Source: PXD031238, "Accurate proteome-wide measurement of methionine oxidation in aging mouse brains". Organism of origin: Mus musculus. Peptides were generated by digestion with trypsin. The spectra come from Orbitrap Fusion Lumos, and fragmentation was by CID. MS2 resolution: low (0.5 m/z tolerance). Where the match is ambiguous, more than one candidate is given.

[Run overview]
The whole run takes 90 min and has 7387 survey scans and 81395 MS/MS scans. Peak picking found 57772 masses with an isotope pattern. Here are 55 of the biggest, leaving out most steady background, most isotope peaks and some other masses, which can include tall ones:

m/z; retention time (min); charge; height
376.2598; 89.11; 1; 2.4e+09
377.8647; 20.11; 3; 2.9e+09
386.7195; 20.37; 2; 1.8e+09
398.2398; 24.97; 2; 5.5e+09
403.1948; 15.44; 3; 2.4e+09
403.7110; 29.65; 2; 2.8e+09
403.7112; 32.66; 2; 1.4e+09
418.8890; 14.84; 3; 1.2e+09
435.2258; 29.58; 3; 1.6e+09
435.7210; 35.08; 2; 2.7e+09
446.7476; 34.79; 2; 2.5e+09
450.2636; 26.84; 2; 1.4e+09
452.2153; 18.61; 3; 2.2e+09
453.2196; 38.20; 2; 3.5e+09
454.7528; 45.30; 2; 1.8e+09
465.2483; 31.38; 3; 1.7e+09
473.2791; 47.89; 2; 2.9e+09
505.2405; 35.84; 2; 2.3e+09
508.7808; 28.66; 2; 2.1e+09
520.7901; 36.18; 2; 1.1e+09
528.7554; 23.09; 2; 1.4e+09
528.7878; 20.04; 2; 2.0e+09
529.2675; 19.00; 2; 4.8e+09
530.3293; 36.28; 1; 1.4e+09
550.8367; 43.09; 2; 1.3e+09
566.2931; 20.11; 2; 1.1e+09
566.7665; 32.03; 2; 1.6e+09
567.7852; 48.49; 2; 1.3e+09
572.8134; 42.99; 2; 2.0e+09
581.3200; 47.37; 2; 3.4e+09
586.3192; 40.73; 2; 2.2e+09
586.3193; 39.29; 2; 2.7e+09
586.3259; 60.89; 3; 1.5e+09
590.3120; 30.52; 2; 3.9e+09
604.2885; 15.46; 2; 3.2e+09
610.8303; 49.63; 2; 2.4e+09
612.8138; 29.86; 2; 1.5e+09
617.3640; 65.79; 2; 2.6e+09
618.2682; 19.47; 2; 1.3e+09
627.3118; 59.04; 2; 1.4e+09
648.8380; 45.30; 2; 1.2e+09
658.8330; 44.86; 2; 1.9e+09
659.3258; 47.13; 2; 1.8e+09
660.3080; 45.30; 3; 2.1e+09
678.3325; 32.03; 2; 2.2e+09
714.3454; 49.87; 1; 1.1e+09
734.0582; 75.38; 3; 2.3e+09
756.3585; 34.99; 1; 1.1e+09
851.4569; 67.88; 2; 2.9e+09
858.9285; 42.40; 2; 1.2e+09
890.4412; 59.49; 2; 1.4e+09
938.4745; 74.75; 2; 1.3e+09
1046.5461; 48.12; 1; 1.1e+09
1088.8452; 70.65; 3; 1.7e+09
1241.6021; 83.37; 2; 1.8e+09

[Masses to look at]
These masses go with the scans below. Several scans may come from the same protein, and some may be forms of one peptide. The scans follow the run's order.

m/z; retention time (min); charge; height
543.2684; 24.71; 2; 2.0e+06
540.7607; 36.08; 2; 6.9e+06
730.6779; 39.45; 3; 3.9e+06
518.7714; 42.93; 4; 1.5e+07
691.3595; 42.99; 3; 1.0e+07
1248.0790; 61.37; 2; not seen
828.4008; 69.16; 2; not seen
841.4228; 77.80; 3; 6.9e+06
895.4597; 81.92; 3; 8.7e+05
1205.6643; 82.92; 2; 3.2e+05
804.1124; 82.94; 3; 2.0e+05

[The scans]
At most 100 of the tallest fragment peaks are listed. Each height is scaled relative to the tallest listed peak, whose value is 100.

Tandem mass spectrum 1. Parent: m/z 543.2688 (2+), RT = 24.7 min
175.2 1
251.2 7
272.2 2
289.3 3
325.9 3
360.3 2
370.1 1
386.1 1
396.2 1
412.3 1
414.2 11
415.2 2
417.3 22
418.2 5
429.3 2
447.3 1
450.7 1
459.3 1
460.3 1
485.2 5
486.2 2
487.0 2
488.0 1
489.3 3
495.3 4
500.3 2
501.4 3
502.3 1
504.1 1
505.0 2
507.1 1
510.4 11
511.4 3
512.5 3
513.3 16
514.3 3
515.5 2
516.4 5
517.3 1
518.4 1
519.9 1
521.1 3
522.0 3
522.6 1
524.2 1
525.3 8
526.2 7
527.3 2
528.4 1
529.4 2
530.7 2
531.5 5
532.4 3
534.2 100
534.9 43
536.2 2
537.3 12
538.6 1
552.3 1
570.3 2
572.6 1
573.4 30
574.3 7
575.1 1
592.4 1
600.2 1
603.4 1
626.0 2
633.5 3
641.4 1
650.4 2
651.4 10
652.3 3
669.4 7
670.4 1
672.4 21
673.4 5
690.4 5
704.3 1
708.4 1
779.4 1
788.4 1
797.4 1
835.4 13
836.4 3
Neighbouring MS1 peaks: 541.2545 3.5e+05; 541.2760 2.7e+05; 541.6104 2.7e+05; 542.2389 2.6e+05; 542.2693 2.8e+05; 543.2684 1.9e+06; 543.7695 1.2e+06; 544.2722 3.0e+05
Annotation:
m/z 289.3: y2
m/z 360.3: y3
m/z 417.3: y4
m/z 516.4: y5
m/z 573.4: y6
m/z 672.4: y7
m/z 835.4: y8
m/z 534.2: p-NH3²⁺
m/z 418.2: y4 M+1
m/z 517.3: y5 M+1
m/z 574.3: y6 M+1
m/z 673.4: y7 M+1
m/z 836.4: y8 M+1
Match: M[+15.9949]TYVGVGANR picked at isotope +2
Reliability: firm

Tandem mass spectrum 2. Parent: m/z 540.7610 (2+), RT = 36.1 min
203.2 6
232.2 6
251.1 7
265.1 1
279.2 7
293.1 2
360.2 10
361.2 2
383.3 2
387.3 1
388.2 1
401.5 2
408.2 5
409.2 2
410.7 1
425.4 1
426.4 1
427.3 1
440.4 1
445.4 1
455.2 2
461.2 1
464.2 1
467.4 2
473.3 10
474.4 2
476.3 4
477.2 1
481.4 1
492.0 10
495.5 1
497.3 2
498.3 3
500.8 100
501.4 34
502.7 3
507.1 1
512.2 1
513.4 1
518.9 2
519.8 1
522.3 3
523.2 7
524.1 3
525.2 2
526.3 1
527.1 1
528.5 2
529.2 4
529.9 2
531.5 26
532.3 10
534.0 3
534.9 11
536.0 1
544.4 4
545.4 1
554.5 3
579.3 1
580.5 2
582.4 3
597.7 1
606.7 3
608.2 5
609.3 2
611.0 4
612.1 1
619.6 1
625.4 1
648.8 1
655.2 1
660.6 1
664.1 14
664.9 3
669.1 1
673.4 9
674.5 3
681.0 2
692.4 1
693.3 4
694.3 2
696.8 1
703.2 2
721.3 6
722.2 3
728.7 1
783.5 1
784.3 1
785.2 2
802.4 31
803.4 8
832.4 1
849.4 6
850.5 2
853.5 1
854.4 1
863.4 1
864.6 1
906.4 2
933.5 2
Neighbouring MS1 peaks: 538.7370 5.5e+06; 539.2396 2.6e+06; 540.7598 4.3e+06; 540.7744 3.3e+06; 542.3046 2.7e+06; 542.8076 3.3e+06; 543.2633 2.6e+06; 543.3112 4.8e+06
Annotation:
m/z 232.2: y2
m/z 360.2: y3
m/z 473.3: y4
m/z 544.4: y5
m/z 673.4: y6
m/z 802.4: y7
m/z 279.2: b2
m/z 408.2: b3
m/z 608.2: b5
m/z 721.3: b6
m/z 849.4: b7
m/z 251.1: a2
m/z 693.3: a6
m/z 531.5: p-H2O²⁺
m/z 361.2: y3 M+1
m/z 409.2: b3 M+1
m/z 474.4: y4 M+1
m/z 545.4: y5 M+1
m/z 609.3: b5 M+1
m/z 674.5: y6 M+1
m/z 722.2: b6 M+1
m/z 803.4: y7 M+1
m/z 850.5: b7 M+1
Match: FMEEALQGR
Reliability: firm

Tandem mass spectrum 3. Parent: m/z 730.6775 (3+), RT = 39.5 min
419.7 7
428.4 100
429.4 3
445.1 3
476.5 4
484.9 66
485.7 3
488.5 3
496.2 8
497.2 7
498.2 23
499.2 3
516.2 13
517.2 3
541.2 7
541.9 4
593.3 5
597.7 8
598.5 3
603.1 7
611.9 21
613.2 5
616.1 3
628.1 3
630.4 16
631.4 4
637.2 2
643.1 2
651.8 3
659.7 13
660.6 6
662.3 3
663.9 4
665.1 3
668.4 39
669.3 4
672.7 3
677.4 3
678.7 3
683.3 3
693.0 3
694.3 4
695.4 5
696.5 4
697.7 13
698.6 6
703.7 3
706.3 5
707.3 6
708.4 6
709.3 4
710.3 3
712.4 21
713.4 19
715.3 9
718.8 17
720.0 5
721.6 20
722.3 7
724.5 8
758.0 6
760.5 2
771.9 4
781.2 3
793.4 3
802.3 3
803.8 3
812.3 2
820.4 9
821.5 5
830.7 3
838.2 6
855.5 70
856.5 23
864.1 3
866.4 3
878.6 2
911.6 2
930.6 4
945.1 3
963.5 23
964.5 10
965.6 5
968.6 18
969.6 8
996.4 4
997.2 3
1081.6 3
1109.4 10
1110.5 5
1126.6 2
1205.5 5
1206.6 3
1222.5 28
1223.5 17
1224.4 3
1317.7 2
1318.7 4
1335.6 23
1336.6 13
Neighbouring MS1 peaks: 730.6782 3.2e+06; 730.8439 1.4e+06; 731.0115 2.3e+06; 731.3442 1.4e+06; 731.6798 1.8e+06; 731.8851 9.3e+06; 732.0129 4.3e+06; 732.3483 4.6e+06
Annotation:
m/z 630.4: y5
m/z 855.5: y7
m/z 428.4: y7²⁺
m/z 968.6: y8
m/z 484.9: y8²⁺
m/z 1081.6: y9
m/z 597.7: y10²⁺
m/z 445.1: b4
m/z 516.2: b5
m/z 996.4: b9
m/z 1109.4: b10
m/z 1222.5: b11
m/z 611.9: b11²⁺
m/z 1335.6: b12
m/z 668.4: b12²⁺
m/z 498.2: b5-H2O or y4-H2O
m/z 517.2: b5 M+1
m/z 631.4: y5 M+1
m/z 856.5: y7 M+1
m/z 969.6: y8 M+1
m/z 1110.5: b10 M+1
m/z 1223.5: b11 M+1
m/z 1336.6: b12 M+1
Match: NTNDANSC[+47.9847]QIIIPQNQVNR
Reliability: tentative

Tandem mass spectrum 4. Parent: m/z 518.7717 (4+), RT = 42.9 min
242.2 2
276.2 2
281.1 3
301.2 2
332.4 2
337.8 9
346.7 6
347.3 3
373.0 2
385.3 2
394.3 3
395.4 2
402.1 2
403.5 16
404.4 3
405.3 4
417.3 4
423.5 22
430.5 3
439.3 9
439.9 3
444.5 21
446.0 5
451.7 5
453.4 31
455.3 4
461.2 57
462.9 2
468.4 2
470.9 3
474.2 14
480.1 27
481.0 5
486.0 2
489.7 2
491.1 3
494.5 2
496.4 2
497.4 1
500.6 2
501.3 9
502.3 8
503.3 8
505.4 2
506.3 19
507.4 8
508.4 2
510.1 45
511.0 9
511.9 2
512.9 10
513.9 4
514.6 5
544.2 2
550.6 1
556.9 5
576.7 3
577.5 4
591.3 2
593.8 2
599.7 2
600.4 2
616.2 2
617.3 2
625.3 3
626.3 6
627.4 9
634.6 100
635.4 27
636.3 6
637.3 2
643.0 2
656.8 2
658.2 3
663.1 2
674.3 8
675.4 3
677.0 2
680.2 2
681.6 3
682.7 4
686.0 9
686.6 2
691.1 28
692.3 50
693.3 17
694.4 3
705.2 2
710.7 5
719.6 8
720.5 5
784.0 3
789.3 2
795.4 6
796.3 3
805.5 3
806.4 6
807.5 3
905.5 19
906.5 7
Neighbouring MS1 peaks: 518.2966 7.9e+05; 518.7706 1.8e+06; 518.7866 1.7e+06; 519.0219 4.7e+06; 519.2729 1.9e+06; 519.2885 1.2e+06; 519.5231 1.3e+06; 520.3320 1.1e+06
Annotation:
m/z 276.2: y2
m/z 506.3: y4
m/z 692.3: y6
m/z 805.5: y7
m/z 403.5: y7²⁺
m/z 503.3: b9²⁺
m/z 634.6: b11²⁺
m/z 423.5: b11³⁺
m/z 691.1: b12²⁺
m/z 480.1: b13³⁺
m/z 461.2: b12³⁺ or y8²⁺
m/z 507.4: y4 M+1
m/z 693.3: y6 M+1
Match: QRPEGIKPVFDLGETEEK
Reliability: firm

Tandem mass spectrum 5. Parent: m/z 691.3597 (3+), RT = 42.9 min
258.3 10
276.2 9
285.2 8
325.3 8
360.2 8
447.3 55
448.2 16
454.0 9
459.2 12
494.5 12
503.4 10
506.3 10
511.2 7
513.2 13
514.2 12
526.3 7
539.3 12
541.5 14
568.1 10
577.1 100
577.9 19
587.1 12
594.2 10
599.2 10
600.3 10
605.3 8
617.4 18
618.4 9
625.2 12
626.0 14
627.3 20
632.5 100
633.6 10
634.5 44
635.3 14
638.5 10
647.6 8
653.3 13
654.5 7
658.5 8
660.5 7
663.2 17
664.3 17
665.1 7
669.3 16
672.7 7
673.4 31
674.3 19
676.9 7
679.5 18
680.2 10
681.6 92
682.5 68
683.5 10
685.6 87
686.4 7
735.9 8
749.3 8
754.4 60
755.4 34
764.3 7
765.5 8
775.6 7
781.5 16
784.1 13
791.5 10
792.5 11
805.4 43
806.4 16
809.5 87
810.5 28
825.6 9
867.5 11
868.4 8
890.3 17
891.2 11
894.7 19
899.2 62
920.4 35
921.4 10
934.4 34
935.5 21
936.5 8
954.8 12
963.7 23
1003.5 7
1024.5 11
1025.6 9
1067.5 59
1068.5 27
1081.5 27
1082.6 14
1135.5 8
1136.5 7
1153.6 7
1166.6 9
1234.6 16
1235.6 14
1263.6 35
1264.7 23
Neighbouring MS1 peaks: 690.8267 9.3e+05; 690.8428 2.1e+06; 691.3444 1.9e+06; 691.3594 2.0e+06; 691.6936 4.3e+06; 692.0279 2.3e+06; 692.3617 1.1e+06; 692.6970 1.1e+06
The same neutral mass as scan 4, in a different charge state and at about the same time. Shared peaks include scan 4's b9²⁺, b11²⁺, y2, y4 and y7.
Annotation:
m/z 276.2: y2
m/z 506.3: y4
m/z 635.3: y5
m/z 805.4: y7
m/z 920.4: y8
m/z 1067.5: y9
m/z 1166.6: y10
m/z 1263.6: y11
m/z 632.5: y11²⁺
m/z 894.7: y16²⁺
m/z 285.2: b2
m/z 511.2: b4
m/z 809.5: b7
m/z 454.0: b8²⁺
m/z 503.4: b9²⁺
m/z 577.1: b10²⁺
m/z 634.5: b11²⁺
m/z 784.1: b14²⁺
m/z 899.2: b16²⁺
m/z 791.5: b7-H2O
m/z 792.5: b7-NH3
m/z 825.6: b15-H2O²⁺
m/z 653.3: a6
m/z 781.5: y14²⁺ or a7
m/z 963.7: b17²⁺ or y17-H2O²⁺
m/z 685.6: p-H2O³⁺
m/z 806.4: y7 M+1
m/z 810.5: b7 M+1
m/z 921.4: y8 M+1
m/z 1068.5: y9 M+1
m/z 1264.7: y11 M+1
Match: QRPEGIKPVFDLGETEEK
Reliability: firm

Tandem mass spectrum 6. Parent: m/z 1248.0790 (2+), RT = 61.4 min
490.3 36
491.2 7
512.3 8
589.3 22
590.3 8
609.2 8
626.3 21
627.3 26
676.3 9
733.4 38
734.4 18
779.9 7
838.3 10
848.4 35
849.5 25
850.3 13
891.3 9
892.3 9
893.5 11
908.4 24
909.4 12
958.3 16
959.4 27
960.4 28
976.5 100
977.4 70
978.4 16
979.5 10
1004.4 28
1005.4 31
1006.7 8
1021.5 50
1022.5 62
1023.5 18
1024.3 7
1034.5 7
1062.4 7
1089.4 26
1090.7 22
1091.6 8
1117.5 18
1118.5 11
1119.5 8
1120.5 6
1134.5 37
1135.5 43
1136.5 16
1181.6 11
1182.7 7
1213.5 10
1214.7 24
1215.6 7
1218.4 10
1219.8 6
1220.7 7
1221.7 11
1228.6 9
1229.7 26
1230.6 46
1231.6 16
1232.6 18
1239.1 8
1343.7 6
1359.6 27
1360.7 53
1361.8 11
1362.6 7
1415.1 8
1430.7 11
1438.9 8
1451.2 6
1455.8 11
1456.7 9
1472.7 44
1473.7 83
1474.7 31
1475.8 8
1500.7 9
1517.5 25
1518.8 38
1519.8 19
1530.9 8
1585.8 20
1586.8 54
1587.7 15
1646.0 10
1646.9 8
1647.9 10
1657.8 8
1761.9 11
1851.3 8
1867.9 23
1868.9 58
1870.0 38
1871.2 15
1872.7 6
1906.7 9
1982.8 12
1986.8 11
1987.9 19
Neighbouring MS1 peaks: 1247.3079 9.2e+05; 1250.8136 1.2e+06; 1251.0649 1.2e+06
Annotation:
m/z 490.3: y4
m/z 589.3: y5
m/z 676.3: y6
m/z 733.4: y7
m/z 848.4: y8
m/z 976.5: y9
m/z 1089.4: y10
m/z 1647.9: b14
m/z 959.4: y9-NH3
m/z 1232.6: y11-NH3
m/z 1228.6: b11-H2O
m/z 1229.7: b11-NH3
m/z 1987.9: b18-H2O
m/z 1239.1: p-H2O²⁺
m/z 491.2: y4 M+1
m/z 590.3: y5 M+1
m/z 734.4: y7 M+1
m/z 849.5: y8 M+1
m/z 977.4: y9 M+1
Match: AYM[+15.9949]QN[+0.9840]PNAIILC[+57.0215]IQDGSVDAER
Reliability: tentative
Lower-ranked matches: AYM[+15.9949]QNPN[+0.9840]AIILC[+57.0215]IQDGSVDAER, speculative; AYM[+15.9949]Q[+0.9840]NPNAIILC[+57.0215]IQDGSVDAER, speculative
The site of the modification is ambiguous.

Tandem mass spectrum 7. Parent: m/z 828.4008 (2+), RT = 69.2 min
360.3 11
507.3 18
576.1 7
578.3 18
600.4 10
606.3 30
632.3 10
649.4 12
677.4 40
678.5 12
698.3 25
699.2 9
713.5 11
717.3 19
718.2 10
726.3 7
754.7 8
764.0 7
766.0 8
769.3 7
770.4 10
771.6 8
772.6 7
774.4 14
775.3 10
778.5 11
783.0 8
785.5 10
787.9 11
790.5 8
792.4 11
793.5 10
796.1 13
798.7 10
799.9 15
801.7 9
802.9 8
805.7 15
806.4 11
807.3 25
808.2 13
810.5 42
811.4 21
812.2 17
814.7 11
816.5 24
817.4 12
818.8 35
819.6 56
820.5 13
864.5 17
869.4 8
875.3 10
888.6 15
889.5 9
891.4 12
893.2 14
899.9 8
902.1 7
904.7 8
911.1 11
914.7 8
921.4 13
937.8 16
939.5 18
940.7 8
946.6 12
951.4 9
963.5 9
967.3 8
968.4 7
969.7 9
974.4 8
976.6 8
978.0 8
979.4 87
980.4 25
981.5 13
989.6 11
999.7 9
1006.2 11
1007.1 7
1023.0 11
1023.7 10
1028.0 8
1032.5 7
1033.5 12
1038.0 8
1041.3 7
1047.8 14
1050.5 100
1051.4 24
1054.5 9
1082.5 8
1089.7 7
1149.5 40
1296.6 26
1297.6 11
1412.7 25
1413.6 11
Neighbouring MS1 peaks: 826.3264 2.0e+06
Annotation:
m/z 717.3: y6
m/z 979.4: y8
m/z 1050.5: y9
m/z 1149.5: y10
m/z 1296.6: y11
m/z 698.3: y12²⁺
m/z 360.3: b3
m/z 507.3: b4
m/z 606.3: b5
m/z 677.4: b6
m/z 792.4: b7
m/z 939.5: b8
m/z 1054.5: b9
m/z 1412.7: b12
m/z 1032.5: y9-H2O
m/z 1033.5: y9-NH3
m/z 774.4: b7-H2O
m/z 578.3: a5
m/z 649.4: a6
m/z 819.6: p-H2O²⁺
m/z 678.5: b6 M+1
m/z 718.2: y6 M+1
m/z 940.7: b8 M+1
m/z 980.4: y8 M+1
m/z 1051.4: y9 M+1
m/z 1413.6: b12 M+1
Match: FLVFVAN[+0.9840]FDENDPK
Reliability: firm

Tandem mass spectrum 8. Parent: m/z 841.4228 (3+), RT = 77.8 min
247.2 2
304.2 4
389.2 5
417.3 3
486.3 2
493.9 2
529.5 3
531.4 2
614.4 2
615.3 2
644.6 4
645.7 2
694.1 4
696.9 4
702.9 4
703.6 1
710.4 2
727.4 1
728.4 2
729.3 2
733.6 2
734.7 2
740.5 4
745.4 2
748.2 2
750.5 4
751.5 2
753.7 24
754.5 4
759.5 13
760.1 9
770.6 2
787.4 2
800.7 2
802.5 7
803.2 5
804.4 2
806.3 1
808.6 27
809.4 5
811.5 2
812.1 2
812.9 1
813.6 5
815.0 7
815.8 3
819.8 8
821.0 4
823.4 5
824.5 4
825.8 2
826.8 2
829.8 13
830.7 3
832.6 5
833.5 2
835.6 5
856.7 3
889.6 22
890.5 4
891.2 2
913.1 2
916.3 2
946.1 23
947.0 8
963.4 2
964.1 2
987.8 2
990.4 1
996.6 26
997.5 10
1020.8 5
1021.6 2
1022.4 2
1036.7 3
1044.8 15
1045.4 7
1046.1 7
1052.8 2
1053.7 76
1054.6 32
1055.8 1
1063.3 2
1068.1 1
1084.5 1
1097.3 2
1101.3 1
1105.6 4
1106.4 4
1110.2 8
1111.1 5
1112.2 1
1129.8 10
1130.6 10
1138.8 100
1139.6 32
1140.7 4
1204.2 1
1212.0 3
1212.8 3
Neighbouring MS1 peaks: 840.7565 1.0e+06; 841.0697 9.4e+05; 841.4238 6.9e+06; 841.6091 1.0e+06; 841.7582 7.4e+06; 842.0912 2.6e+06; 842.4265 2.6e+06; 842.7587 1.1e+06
Annotation:
m/z 832.6: y8
m/z 644.6: y13²⁺
m/z 694.1: y14²⁺
m/z 750.5: y15²⁺
m/z 815.0: y16²⁺
m/z 304.2: b3
m/z 417.3: b4
m/z 728.4: b7-NH3
m/z 833.5: y8 M+1
Match: VFGLNTLM[+15.9949]EIVTEAGPGSGEGNRR picked at isotope +2
Reliability: good

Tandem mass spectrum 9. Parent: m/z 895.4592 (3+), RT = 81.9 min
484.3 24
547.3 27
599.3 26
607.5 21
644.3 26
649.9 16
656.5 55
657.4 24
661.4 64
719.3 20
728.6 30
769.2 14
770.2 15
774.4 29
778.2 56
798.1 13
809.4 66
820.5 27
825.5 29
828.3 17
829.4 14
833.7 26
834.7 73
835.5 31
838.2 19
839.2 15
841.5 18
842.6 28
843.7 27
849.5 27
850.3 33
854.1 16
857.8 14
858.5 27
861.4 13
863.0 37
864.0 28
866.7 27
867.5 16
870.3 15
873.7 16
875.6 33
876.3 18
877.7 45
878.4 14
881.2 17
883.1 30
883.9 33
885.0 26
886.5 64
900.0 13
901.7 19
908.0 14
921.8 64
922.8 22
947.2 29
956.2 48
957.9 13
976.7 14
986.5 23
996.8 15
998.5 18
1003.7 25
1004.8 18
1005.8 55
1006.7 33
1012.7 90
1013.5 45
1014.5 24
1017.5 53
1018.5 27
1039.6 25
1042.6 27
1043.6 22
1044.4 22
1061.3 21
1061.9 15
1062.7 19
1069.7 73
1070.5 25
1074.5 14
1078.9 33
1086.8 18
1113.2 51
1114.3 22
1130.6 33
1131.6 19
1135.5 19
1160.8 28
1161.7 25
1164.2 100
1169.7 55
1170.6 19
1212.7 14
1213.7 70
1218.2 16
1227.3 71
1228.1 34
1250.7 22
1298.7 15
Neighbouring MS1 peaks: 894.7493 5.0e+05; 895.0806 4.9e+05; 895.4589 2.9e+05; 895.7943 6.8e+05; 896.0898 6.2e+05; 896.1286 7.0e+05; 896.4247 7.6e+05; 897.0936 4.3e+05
Annotation:
m/z 547.3: y5
m/z 661.4: y6
m/z 774.4: y7
m/z 1017.5: y9
m/z 1130.6: y10
m/z 850.3: y15²⁺
m/z 957.9: y17²⁺
m/z 1039.6: y18²⁺
m/z 1212.7: b11
m/z 778.2: b14²⁺
m/z 834.7: b15²⁺
m/z 956.2: b17²⁺
m/z 1012.7: b18²⁺
m/z 1069.7: b19²⁺
m/z 1113.2: b20²⁺
m/z 1169.7: b21²⁺
m/z 1227.3: b22²⁺
m/z 1018.5: y9 M+1
m/z 1131.6: y10 M+1
Match: SHIGLVYSQQVNEVLDQLNSLN[+0.9840]GR
Reliability: good

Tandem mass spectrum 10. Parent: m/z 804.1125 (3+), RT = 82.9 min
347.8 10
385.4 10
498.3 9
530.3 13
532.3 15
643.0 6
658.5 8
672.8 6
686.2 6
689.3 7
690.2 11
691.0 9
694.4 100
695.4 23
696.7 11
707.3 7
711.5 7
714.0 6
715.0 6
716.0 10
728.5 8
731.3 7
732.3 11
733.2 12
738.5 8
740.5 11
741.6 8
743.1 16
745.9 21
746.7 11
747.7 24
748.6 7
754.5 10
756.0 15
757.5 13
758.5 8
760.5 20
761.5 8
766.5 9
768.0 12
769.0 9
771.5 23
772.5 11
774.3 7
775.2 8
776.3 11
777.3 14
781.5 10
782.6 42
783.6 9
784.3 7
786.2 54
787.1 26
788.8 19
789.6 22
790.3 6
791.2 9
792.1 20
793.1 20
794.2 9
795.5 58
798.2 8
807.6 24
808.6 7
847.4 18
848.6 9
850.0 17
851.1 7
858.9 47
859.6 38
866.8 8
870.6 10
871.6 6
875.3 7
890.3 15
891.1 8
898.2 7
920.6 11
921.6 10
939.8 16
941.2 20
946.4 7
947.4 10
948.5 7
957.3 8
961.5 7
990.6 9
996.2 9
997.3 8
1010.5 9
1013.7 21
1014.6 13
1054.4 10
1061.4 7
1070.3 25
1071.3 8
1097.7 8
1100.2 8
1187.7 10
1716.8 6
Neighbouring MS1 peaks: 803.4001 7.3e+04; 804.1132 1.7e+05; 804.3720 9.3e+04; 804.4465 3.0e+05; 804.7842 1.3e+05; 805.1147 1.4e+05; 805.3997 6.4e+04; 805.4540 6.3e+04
Annotation:
m/z 385.4: y3
m/z 498.3: y4
m/z 694.4: y6
m/z 347.8: y6²⁺
m/z 807.6: y7
m/z 920.6: y8
m/z 733.2: y14²⁺
m/z 782.6: y15²⁺
m/z 941.2: y18²⁺
m/z 1054.4: y20²⁺
m/z 1097.7: y21²⁺
m/z 530.3: b5
m/z 847.4: b8
m/z 946.4: b9
m/z 745.9: b15²⁺
m/z 1716.8: b17
m/z 858.9: b17²⁺
m/z 957.3: b19²⁺
m/z 1013.7: b20²⁺
m/z 1070.3: b21²⁺
m/z 789.6: y7-H2O
m/z 850.0: b17-H2O²⁺
m/z 1061.4: b21-H2O²⁺
m/z 798.2: p-H2O³⁺
m/z 695.4: y6 M+1
m/z 808.6: y7 M+1
Match: SESPEPGYVVTSSGLLLPVLLPR
Reliability: good

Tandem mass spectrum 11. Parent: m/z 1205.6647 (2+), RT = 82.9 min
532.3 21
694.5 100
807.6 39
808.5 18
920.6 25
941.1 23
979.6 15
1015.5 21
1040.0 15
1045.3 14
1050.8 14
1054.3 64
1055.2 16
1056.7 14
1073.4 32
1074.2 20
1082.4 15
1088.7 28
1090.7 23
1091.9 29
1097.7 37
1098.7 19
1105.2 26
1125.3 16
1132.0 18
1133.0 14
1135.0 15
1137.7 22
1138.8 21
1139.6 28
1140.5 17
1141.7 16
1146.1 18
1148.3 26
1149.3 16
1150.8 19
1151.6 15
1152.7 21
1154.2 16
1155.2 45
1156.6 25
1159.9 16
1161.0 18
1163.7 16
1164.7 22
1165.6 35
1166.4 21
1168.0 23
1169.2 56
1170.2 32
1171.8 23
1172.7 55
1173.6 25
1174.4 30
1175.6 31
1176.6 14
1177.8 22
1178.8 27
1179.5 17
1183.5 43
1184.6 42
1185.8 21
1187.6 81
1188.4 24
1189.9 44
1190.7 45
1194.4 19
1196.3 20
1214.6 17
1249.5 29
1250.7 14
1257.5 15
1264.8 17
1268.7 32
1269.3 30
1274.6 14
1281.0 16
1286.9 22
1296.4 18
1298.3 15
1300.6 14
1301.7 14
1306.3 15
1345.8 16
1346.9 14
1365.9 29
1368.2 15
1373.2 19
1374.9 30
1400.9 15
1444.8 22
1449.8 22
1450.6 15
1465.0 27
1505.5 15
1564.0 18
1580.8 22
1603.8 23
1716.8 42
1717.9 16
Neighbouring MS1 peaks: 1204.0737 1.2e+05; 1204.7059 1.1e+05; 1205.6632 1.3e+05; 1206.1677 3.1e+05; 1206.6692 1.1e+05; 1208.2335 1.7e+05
Same neutral mass as scan 10, in a different charge state and at about the same time. The peaks in common include scan 10's b17, y6, y7, y8, y18²⁺, y20²⁺ and y21²⁺.
Annotation:
m/z 694.5: y6
m/z 807.6: y7
m/z 920.6: y8
m/z 1090.7: y10
m/z 1177.8: y11
m/z 1264.8: y12
m/z 1365.9: y13
m/z 1465.0: y14
m/z 1564.0: y15
m/z 941.1: y18²⁺
m/z 1054.3: y20²⁺
m/z 1097.7: y21²⁺
m/z 1603.8: b16
m/z 1716.8: b17
m/z 808.5: y7 M+1
m/z 1717.9: b17 M+1
Match: SESPEPGYVVTSSGLLLPVLLPR
Reliability: firm

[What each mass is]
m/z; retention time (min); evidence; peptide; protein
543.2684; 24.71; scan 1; M[+15.9949]TYVGVGANR picked at isotope +2; Als2
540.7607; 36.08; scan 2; FMEEALQGR; Opa1
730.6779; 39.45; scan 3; NTNDANSC[+47.9847]QIIIPQNQVNR (only a guess); Gdi1 (or a close relative), if the peptide is right
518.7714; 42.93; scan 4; QRPEGIKPVFDLGETEEK; Madd
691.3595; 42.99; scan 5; QRPEGIKPVFDLGETEEK; Madd
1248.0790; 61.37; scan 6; AYM[+15.9949]QN[+0.9840]PNAIILC[+57.0215]IQDGSVDAER (site uncertain); Opa1
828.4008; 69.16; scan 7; FLVFVAN[+0.9840]FDENDPK; Gdi1
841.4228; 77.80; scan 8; VFGLNTLM[+15.9949]EIVTEAGPGSGEGNRR picked at isotope +2; Madd
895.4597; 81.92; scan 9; SHIGLVYSQQVNEVLDQLNSLN[+0.9840]GR; Madd
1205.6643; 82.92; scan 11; SESPEPGYVVTSSGLLLPVLLPR; Als2
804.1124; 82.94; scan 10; SESPEPGYVVTSSGLLLPVLLPR; Als2

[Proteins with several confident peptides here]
- Scans 1, 10 and 11: 2 peptides of Alsin (Als2, Q920R0). These scans cover residues 1390-1399 and 1456-1478 of its 1651 residues.
- Scans 2 and 6: 2 peptides of Dynamin-like GTPase OPA1, mitochondrial (Opa1, P58281). These scans cover residues 424-445 and 747-755 of its 960 residues.
- Scans 4, 5, 8 and 9: 3 peptides of MAP kinase-activating death domain protein (Madd, Q80U28). These scans cover residues 884-907, 1137-1154 and 1399-1422 of its 1577 residues.